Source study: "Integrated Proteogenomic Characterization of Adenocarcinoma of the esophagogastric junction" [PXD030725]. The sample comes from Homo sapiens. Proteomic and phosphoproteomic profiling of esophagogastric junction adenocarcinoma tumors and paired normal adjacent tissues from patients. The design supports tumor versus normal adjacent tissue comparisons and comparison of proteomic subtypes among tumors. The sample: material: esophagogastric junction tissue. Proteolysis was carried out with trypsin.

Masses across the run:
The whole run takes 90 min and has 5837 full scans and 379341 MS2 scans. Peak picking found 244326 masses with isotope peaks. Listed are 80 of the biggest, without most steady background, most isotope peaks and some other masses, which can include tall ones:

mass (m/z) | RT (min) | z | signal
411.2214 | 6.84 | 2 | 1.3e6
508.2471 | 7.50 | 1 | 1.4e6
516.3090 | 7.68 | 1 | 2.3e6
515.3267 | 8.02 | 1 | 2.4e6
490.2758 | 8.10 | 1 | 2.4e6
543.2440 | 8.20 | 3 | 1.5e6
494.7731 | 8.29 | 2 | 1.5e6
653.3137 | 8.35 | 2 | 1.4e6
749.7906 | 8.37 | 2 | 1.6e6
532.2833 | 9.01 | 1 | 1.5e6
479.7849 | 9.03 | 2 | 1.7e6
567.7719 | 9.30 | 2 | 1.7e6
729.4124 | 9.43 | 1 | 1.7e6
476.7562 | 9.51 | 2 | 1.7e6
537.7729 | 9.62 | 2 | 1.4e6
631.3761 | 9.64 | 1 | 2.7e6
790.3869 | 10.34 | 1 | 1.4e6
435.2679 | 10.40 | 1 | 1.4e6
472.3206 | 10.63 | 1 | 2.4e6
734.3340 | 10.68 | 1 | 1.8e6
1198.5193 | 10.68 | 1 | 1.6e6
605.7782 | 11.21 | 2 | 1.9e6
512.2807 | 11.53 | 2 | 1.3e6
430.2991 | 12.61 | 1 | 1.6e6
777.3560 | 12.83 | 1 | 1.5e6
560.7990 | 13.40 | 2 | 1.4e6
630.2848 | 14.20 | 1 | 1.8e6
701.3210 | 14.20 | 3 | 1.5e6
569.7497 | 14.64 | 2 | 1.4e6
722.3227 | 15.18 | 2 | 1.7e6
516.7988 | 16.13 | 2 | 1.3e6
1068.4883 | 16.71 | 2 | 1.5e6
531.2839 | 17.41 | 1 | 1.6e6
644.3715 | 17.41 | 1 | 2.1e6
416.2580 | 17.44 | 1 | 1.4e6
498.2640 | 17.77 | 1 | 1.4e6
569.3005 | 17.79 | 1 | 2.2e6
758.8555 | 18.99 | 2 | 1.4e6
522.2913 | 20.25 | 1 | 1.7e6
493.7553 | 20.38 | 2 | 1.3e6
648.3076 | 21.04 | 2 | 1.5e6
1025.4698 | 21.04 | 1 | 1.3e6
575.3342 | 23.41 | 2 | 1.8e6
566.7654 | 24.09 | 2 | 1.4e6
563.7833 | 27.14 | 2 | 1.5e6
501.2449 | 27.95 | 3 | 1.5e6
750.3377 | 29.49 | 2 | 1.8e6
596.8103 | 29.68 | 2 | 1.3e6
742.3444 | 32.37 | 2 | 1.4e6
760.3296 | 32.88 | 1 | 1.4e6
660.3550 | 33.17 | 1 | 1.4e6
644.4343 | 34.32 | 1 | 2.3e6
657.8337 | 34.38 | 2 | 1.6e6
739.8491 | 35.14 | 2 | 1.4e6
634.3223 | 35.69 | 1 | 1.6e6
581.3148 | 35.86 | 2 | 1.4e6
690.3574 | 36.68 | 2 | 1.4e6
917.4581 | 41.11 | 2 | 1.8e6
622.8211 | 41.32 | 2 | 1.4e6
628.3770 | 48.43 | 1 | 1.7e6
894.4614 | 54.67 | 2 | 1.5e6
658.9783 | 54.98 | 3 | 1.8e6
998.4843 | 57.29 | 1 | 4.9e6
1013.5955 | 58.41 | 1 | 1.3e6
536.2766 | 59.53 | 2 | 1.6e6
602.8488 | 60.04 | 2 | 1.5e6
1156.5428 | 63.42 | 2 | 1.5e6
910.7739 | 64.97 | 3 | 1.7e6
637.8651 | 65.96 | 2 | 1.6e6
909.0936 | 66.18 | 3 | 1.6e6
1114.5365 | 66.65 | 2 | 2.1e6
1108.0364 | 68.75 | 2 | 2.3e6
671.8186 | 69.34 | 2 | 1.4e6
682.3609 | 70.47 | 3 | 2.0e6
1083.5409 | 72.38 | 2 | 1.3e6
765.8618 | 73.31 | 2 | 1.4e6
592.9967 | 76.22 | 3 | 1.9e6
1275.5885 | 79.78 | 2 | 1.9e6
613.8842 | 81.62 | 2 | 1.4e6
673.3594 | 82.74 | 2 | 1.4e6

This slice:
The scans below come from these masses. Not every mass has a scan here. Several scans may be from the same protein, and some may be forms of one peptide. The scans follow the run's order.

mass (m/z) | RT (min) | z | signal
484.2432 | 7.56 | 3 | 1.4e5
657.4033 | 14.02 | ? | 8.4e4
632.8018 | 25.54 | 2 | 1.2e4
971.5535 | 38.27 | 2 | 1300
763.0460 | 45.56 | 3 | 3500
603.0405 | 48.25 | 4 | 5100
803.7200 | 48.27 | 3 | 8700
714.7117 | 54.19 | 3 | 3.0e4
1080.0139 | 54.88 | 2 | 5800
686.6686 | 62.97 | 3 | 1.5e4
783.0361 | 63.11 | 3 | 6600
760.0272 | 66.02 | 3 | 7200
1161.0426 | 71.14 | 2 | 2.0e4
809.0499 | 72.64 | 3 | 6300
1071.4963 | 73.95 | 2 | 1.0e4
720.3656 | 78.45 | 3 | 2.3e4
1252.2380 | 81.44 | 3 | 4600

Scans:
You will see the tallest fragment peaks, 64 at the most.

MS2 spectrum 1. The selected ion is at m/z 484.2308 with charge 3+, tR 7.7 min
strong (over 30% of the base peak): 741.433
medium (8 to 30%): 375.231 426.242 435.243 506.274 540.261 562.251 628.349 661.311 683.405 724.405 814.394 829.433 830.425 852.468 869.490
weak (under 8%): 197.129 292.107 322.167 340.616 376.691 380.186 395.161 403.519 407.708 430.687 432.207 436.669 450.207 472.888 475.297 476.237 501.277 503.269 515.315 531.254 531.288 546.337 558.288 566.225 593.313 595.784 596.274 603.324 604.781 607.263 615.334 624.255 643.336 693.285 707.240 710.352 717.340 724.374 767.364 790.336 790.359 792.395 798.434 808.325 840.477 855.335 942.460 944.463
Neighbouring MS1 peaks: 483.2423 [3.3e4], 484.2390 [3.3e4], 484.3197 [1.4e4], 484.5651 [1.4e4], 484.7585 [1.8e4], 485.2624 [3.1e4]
Assigned peaks: 375.231: y3 | 506.274: y4 | 643.336: y5 | 322.167: y5++ | 814.394: y7 | 407.708: y7++ | 942.460: y8 | 540.261: y9++ | 604.781: y10++ | 531.254: y9-H2O++ | 595.784: y10-H2O++ | 596.274: y10-NH3++ | 790.336: b7-H2O
Best hit: EIEHQGNHMTVR
Confidence in the match: 99%
From: Retinol-binding protein 5 (RBP5, P82980)

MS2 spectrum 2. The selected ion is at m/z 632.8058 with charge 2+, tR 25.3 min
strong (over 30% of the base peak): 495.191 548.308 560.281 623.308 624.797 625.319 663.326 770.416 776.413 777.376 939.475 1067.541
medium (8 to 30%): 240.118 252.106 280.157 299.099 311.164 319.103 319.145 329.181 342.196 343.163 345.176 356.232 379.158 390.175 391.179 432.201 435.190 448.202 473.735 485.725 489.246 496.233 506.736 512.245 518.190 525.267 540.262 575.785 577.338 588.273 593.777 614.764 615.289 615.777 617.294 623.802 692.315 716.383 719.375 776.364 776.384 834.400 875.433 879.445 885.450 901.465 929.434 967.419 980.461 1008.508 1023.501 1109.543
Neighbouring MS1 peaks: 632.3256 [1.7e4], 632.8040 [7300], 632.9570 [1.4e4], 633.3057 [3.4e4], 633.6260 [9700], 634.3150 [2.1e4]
Assigned peaks: 319.145: y2 | 390.175: y3 | 489.246: y4 | 560.281: y5 | 770.416: y7 | 885.450: y8 | 575.785: y10++ | 252.106: b2 | 495.191: b4 | 776.364: b7 | 875.433: b8 | 473.735: b9++ | 1109.543: b10 | 929.434: b9-NH3 | 623.802: precursor-H2O++
Best hit: NHQDPLAVAYH
Confidence in the match: 99%
From: 5'-AMP-activated protein kinase catalytic subunit alpha-1 (PRKAA1, Q13131)

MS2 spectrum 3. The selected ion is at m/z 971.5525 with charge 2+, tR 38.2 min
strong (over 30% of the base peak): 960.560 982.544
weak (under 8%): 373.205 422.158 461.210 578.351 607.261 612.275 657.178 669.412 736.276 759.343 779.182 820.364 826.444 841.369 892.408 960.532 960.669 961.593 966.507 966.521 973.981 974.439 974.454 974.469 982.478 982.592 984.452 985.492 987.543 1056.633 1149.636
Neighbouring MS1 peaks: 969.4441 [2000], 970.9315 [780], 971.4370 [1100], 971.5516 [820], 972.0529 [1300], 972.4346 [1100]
Assigned peaks: -
Best hit: none found

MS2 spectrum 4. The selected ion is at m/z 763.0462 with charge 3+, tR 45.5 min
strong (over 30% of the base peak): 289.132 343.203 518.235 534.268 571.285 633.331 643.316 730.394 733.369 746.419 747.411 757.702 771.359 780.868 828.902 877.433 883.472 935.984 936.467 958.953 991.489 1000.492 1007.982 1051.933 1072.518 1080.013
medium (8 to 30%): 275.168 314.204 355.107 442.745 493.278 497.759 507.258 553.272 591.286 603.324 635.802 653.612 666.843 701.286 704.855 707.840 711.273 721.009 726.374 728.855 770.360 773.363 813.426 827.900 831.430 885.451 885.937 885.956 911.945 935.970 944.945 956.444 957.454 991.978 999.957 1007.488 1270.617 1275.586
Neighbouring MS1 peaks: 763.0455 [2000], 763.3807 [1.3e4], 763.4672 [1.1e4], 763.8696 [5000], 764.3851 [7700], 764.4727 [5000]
Assigned peaks: 275.168: y2 | 534.268: y4 | 633.331: y5 | 746.419: y6 | 883.472: y7 | 571.285: y9++ | 1270.617: y10 | 635.802: y10++ | 728.855: y11++ | 828.902: y13++ | 885.451: y14++ | 935.970: y15++ | 1080.013: y17++ | 289.132: b2 | 518.235: b4 | 730.394: b6 | 831.430: b7 | 1275.586: b10 | 771.359: b12++ | 827.900: b13++ | 877.433: b14++ | 957.454: b15++ | 497.759: y8-H2O++ | 770.360: y12-H2O++ | 991.489: y16-NH3++ | 813.426: b7-H2O | 1000.492: b8-NH3 | 314.204: internal-TIV | 885.956: y14++ 13C
Best hit: KC[Carbamidomethyl]QTIVTWEEEHLVC[Carbamidomethyl]VQK
Confidence in the match: 99%
From: Retinol-binding protein 5 (RBP5, P82980)

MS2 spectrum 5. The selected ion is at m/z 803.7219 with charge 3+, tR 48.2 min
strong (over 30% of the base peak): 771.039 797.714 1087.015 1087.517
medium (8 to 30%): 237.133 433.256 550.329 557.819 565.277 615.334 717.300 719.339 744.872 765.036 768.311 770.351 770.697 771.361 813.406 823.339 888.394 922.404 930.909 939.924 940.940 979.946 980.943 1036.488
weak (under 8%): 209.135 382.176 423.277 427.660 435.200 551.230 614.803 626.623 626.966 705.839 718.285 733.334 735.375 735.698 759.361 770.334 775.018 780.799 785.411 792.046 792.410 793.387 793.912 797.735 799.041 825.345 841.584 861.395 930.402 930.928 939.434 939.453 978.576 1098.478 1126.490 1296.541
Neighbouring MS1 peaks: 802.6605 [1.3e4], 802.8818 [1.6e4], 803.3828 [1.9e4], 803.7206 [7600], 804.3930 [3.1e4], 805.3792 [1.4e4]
Assigned peaks: 435.200: y3 | 823.339: y6 | 922.404: y7 | 979.946: y16++ | 1036.488: y17++ | 1087.015: y18++ | 770.697: y19+++ | 237.133: b2 | 550.329: b5 | 557.819: b10++ | 615.334: b11++ | 793.912: b14++ | 433.256: b4-H2O | 735.375: b13-H2O++ | 797.714: precursor-H2O+++ | 1087.517: y18++ 13C
Best hit: VHTIVISVQHDEEVC[Carbamidomethyl]LDEMR
Confidence in the match: 90%
From: S-adenosylmethionine synthase isoform type-2 (MAT2A, P31153)

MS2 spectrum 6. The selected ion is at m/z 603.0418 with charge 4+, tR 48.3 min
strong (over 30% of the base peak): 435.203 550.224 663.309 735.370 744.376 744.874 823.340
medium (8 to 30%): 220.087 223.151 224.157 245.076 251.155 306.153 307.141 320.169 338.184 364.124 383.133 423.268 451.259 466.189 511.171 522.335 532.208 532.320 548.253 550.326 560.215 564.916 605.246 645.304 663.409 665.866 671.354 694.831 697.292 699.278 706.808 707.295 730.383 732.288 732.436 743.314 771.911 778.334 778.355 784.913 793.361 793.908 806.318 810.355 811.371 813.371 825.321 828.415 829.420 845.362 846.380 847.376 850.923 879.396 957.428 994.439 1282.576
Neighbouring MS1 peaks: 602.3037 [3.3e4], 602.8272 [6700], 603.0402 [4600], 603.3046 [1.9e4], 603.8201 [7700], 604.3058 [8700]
The same neutral mass as scan 5, in a different charge state and at about the same time. The peaks in common include that scan's b5, b14++, y3 and y6.
Assigned peaks: 306.153: y2 | 435.203: y3 | 550.224: y4 | 663.309: y5 | 823.340: y6 | 338.184: b3 | 451.259: b4 | 550.326: b5 | 663.409: b6 | 744.376: b13++ | 793.908: b14++ | 532.208: y4-H2O | 645.304: y5-H2O | 806.318: y6-NH3 | 320.169: b3-H2O | 532.320: b5-H2O | 732.436: b7-H2O | 671.354: b12-NH3++ | 735.370: b13-H2O++ | 784.913: b14-H2O++ | 423.268: a4 | 522.335: a5 | 245.076: internal-DE | 744.874: b13++ 13C
Best hit: VHTIVISVQHDEEVC[Carbamidomethyl]LDEMR
Confidence in the match: 90%
From: S-adenosylmethionine synthase isoform type-2 (MAT2A, P31153)

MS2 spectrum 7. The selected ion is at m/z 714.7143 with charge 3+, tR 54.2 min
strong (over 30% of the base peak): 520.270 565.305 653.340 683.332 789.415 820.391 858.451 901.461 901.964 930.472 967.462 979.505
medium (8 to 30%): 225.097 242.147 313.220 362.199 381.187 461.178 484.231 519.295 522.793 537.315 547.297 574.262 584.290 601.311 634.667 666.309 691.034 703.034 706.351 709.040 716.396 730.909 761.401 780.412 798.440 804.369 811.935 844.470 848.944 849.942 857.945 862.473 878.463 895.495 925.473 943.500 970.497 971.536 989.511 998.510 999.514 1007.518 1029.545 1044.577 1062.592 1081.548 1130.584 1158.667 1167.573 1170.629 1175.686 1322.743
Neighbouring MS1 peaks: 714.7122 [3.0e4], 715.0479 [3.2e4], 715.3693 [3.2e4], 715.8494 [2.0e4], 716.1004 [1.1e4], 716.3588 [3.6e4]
Assigned peaks: 362.199: y3 | 520.270: y5 | 683.332: y6 | 820.391: y7 | 967.462: y8 | 484.231: y8++ | 1167.573: y10 | 584.290: y10++ | 789.415: y14++ | 857.945: y15++ | 901.461: y16++ | 979.505: y18++ | 653.340: y18+++ | 691.034: y19+++ | 242.147: b3 | 565.305: b6 | 862.473: b9 | 1062.592: b11 | 1322.743: b13 | 811.935: b15++ | 998.510: b19++ | 666.309: y6-NH3 | 780.412: y14-H2O++ | 848.944: y15-H2O++ | 970.497: y18-H2O++ | 547.297: b6-H2O | 844.470: b9-H2O | 1044.577: b11-H2O | 522.793: b11-H2O++ | 925.473: b18-H2O++ | 989.511: b19-H2O++ | 537.315: a6 | 709.040: precursor-NH3+++ | 225.097: internal-SH | 381.187: internal-GVSH | 901.964: y16++ 13C
Best hit: AIGVSHPLSISIFHYGTSQK
Confidence in the match: 99%
From: S-adenosylmethionine synthase isoform type-2 (MAT2A, P31153)

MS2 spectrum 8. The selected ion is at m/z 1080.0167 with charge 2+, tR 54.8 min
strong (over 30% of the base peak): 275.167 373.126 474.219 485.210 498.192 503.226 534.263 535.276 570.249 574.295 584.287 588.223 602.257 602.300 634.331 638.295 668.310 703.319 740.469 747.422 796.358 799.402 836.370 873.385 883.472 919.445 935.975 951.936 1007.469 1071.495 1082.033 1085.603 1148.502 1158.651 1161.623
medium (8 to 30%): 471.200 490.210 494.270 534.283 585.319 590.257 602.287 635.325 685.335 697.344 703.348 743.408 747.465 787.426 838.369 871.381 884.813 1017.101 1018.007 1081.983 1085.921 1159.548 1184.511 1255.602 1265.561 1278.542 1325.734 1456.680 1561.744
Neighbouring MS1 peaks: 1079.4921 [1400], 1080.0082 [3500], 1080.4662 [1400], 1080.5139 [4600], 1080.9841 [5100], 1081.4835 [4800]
Compared with scan 4, the neutral mass is about 128.10 Da lighter. Shared peaks include that scan's y2, y4, y7 and y15++. Shifted by that mass: that scan's b6 to 602.300 (b5 here), b7 to 703.348 (b6 here).
Assigned peaks: 275.167: y2 | 534.263: y4 | 883.472: y7 | 1456.680: y11 | 935.975: y15++ | 503.226: b4 | 602.300: b5 | 703.348: b6 | 485.210: b4-H2O | 584.287: b5-H2O | 685.335: b6-H2O | 574.295: a5 | 1071.495: precursor-NH3++
Best hit: C[Carbamidomethyl]QTIVTWEEEHLVC[Carbamidomethyl]VQK
Confidence in the match: 90%
From: Retinol-binding protein 5 (RBP5, P82980)

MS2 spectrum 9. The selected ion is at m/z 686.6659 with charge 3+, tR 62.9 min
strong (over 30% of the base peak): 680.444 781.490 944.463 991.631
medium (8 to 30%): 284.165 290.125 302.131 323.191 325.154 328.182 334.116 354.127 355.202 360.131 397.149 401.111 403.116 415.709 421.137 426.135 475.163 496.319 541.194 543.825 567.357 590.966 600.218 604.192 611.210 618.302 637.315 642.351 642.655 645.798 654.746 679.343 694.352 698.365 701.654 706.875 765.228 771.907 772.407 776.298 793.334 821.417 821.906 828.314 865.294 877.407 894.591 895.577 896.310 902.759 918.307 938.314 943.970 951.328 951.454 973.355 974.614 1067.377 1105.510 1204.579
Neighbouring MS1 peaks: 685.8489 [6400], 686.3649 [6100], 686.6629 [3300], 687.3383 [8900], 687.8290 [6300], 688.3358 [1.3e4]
Assigned peaks: 355.202: y3 | 567.357: y5 | 680.444: y6 | 781.490: y7 | 894.591: y8 | 991.631: y9 | 496.319: y9++ | 821.417: y14++ | 590.966: y15+++ | 776.298: b7 | 1067.377: b9 | 974.614: y9-NH3 | 918.307: b8-H2O
Best hit: ATDETEEC[Carbamidomethyl]MPLTIVLAHK
Confidence in the match: 90%
From: S-adenosylmethionine synthase isoform type-2 (MAT2A, P31153)

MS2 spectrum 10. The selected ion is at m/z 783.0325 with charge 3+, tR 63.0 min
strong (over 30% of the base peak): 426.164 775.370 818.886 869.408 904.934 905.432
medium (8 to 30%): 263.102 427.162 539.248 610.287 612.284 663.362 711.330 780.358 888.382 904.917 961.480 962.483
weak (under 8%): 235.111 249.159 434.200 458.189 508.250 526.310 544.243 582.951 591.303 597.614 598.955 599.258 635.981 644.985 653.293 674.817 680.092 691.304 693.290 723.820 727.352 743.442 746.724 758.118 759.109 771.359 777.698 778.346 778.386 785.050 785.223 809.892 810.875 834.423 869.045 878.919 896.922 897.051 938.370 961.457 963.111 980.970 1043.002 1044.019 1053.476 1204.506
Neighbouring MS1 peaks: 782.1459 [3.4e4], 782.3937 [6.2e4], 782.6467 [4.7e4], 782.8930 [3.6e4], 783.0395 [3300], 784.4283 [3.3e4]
Assigned peaks: 526.310: y4 | 663.362: y5 | 778.386: y6 | 775.370: y13++ | 818.886: y14++ | 869.408: y15++ | 904.934: y16++ | 961.480: y17++ | 1043.002: y18++ | 263.102: b2 | 426.164: b3 | 539.248: b4 | 610.287: b5 | 711.330: b6 | 612.284: y10-NH3++ | 809.892: y14-H2O++ | 780.358: b7-H2O | 235.111: a2 | 905.432: y16++ 13C
Best hit: DFYLATSPPDSFLDDHHLTR
Confidence in the match: 90%
From: 5'-AMP-activated protein kinase catalytic subunit alpha-1 (PRKAA1, Q13131)

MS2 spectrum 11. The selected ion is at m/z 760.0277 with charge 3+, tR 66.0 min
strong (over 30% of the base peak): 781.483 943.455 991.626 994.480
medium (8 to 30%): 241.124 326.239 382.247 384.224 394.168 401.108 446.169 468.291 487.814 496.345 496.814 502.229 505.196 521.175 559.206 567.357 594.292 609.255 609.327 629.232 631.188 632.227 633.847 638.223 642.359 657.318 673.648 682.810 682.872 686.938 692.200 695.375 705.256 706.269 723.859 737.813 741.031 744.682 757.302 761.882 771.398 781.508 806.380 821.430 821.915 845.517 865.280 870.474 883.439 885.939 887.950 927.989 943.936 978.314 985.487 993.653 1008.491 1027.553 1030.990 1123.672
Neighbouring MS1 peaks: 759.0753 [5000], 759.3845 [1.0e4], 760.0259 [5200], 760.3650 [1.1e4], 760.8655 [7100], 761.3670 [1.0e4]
Compared with scan 9, the neutral mass is about 220.09 Da heavier. The peaks in common include scan 9's y5, y7, y9 and y14++.
Assigned peaks: 468.291: y4 | 567.357: y5 | 781.483: y7 | 991.626: y9 | 821.430: y14++ | 885.939: y15++ | 943.455: y16++ | 382.247: y7-H2O++ | 761.882: y13-H2O++
Best hit: GYATDETEEC[Carbamidomethyl]MPLTIVLAHK
Confidence in the match: 90%
From: S-adenosylmethionine synthase isoform type-2 (MAT2A, P31153)

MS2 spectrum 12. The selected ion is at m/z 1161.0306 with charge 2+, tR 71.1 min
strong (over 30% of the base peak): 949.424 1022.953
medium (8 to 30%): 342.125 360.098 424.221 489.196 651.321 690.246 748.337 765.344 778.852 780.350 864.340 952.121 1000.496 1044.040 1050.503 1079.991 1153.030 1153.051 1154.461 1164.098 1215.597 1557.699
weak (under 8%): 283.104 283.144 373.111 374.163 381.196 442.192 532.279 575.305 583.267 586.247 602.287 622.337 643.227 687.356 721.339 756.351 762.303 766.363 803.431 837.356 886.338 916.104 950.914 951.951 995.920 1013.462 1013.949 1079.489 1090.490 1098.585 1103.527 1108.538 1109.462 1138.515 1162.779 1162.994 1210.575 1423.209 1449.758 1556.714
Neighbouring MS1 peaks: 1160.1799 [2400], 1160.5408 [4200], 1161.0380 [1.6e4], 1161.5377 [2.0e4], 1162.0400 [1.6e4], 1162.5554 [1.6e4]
Assigned peaks: 575.305: y5 | 1556.714: y14 | 778.852: y14++ | 1022.953: y18++ | 1079.489: y19++ | 424.221: b3 | 765.344: b6 | 949.424: b8 | 721.339: y13-H2O++ | 1013.949: y18-H2O++ | 489.196: internal-FPED | 1079.991: y19++ 13C
Best hit: YLFPEDPSYSSTMIDDEALK
Confidence in the match: 90%
From: 5'-AMP-activated protein kinase catalytic subunit alpha-1 (PRKAA1, Q13131)

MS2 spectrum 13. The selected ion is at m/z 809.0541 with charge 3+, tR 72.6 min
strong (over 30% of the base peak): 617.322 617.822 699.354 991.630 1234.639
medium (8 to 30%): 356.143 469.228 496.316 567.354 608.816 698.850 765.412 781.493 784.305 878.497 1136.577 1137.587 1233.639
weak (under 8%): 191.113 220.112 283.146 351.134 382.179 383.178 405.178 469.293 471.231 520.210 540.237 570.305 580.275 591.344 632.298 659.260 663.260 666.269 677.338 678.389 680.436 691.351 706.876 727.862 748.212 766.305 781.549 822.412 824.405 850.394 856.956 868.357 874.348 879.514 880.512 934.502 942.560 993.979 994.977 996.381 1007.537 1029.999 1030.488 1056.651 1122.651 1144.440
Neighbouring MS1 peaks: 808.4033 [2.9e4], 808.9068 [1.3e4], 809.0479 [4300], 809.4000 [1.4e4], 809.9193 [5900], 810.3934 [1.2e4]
Against scan 11, this peptide measures about 147.08 Da heavier. Recurring here: that scan's y5, y7 and y9.
Assigned peaks: 567.354: y5 | 680.436: y6 | 781.493: y7 | 991.630: y9 | 496.316: y9++ | 1122.651: y10 | 993.979: y17++ | 540.237: b5 | 784.305: b7 | 766.305: b7-H2O | 996.381: b9-H2O
Best hit: FGYATDETEEC[Carbamidomethyl]MPLTIVLAHK
Confidence in the match: 90%
From: S-adenosylmethionine synthase isoform type-2 (MAT2A, P31153)

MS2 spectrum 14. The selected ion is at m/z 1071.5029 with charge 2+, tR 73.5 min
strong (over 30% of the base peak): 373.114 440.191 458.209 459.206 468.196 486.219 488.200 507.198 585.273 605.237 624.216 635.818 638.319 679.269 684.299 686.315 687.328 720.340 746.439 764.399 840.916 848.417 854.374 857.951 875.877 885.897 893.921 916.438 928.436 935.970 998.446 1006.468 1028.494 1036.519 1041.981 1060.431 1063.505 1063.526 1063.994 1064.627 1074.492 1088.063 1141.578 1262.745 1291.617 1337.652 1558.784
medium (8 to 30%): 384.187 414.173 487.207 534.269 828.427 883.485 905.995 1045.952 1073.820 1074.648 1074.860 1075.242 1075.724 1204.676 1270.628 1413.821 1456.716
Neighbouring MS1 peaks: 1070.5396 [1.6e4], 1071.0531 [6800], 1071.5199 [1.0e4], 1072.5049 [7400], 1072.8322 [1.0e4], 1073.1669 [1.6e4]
Compared with scan 8, the neutral mass is about 17.03 Da lighter. Recurring here: that scan's y4, y7 and y15++. Shifted by that mass: scan 8's b5 to 585.273, b6 to 686.315.
Assigned peaks: 534.269: y4 | 883.485: y7 | 1141.578: y9 | 1270.628: y10 | 635.818: y10++ | 1456.716: y11 | 935.970: y15++ | 373.114: b3 | 585.273: b5 | 686.315: b6 | 998.446: b16++ | 720.340: y11-NH3++ | 468.196: b4-H2O | 854.374: b7-H2O | 875.877: b14-H2O++
Best hit: C[Carbamidomethyl]Q[Ammonia-loss]TIVTWEEEHLVC[Carbamidomethyl]VQK
Confidence in the match: 90%
From: Retinol-binding protein 5 (RBP5, P82980)

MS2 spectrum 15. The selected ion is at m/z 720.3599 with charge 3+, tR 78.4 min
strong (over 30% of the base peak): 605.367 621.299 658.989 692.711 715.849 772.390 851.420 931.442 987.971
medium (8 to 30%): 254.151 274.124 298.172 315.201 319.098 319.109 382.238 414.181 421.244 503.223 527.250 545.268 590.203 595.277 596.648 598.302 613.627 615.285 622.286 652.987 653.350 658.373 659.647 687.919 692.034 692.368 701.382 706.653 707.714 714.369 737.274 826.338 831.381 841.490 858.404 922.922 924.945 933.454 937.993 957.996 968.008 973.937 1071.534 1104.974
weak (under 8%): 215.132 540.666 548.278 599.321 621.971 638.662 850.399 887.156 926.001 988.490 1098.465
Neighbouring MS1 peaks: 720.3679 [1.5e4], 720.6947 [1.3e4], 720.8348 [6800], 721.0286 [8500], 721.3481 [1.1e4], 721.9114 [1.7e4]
Assigned peaks: 605.367: y5 | 841.490: y7 | 421.244: y7++ | 1071.534: y9 | 715.849: y12++ | 772.390: y13++ | 851.420: y15++ | 931.442: y16++ | 621.299: y16+++ | 987.971: y17++ | 658.989: y17+++ | 933.454: b17++ | 922.922: y16-NH3++ | 598.302: b6-H2O | 714.369: precursor-H2O+++ | 298.172: internal-VPT | 590.203: internal-PFDDD
Best hit: ALLC[Carbamidomethyl]GTLPFDDDHVPTLFK
Confidence in the match: 99%
From: 5'-AMP-activated protein kinase catalytic subunit alpha-1 (PRKAA1, Q13131)

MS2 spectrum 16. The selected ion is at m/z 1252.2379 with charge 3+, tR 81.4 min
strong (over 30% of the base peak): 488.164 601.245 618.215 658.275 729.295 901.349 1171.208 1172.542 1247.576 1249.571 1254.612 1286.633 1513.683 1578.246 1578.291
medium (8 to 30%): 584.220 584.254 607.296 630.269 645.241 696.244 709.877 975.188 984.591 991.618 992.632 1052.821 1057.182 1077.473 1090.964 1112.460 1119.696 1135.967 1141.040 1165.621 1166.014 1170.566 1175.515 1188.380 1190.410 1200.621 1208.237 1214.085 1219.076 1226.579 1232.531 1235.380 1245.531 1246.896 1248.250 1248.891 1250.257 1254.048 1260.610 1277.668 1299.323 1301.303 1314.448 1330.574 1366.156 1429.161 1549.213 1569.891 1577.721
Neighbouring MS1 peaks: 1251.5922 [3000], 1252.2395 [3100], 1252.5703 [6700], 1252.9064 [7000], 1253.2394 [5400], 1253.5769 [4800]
Assigned peaks: 991.618: y9 | 1513.683: y27++ | 1549.213: y28++ | 1577.721: y29++ | 1171.208: y32+++ | 488.164: b4 | 601.245: b5 | 658.275: b6 | 729.295: b7 | 901.349: b9 | 1330.574: b13 | 584.220: b5-NH3 | 630.269: a6
Best hit: NEEDIGAGDQGLMFGYATDETEEC[Carbamidomethyl]MPLTIVLAHK
Confidence in the match: 60%
Next best: something unlisted (prob. 40%)
From: S-adenosylmethionine synthase isoform type-2 (MAT2A, P31153), if the peptide is right

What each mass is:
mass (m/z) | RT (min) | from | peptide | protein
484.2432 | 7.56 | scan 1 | EIEHQGNHMTVR | RBP5
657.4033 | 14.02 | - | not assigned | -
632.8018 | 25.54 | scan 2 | NHQDPLAVAYH | PRKAA1
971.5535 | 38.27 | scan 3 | not assigned | -
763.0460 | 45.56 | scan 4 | KC[Carbamidomethyl]QTIVTWEEEHLVC[Carbamidomethyl]VQK | RBP5
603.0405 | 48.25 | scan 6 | VHTIVISVQHDEEVC[Carbamidomethyl]LDEMR | MAT2A
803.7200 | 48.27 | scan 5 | VHTIVISVQHDEEVC[Carbamidomethyl]LDEMR | MAT2A
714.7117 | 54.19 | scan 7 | AIGVSHPLSISIFHYGTSQK | MAT2A
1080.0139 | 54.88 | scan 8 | C[Carbamidomethyl]QTIVTWEEEHLVC[Carbamidomethyl]VQK | RBP5
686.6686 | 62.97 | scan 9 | ATDETEEC[Carbamidomethyl]MPLTIVLAHK | MAT2A
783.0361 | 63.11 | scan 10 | DFYLATSPPDSFLDDHHLTR | PRKAA1
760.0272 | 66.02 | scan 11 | GYATDETEEC[Carbamidomethyl]MPLTIVLAHK | MAT2A
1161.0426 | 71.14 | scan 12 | YLFPEDPSYSSTMIDDEALK | PRKAA1
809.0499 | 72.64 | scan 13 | FGYATDETEEC[Carbamidomethyl]MPLTIVLAHK | MAT2A
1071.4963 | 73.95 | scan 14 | C[Carbamidomethyl]Q[Ammonia-loss]TIVTWEEEHLVC[Carbamidomethyl]VQK | RBP5
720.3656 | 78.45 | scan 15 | ALLC[Carbamidomethyl]GTLPFDDDHVPTLFK | PRKAA1
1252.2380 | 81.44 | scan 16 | NEEDIGAGDQGLMFGYATDETEEC[Carbamidomethyl]MPLTIVLAHK (uncertain) | MAT2A, if the peptide is right

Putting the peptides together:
- Scans 1, 4, 8 and 14: 3 peptides of Retinol-binding protein 5 (RBP5, P82980). These scans cover residues 42-53 and 82-99 of its 135 residues.
- Scans 2, 10, 12 and 15: 4 peptides of 5'-AMP-activated protein kinase catalytic subunit alpha-1 (PRKAA1, Q13131). These scans cover residues 217-235, 286-305, 326-336 and 350-369 of its 559 residues.
- Scans 5, 6, 7, 9, 11 and 13: 5 peptides of S-adenosylmethionine synthase isoform type-2 (MAT2A, P31153). These scans cover residues 139-159, 200-219 and 321-340 of its 395 residues. Scan 16 may belong here too.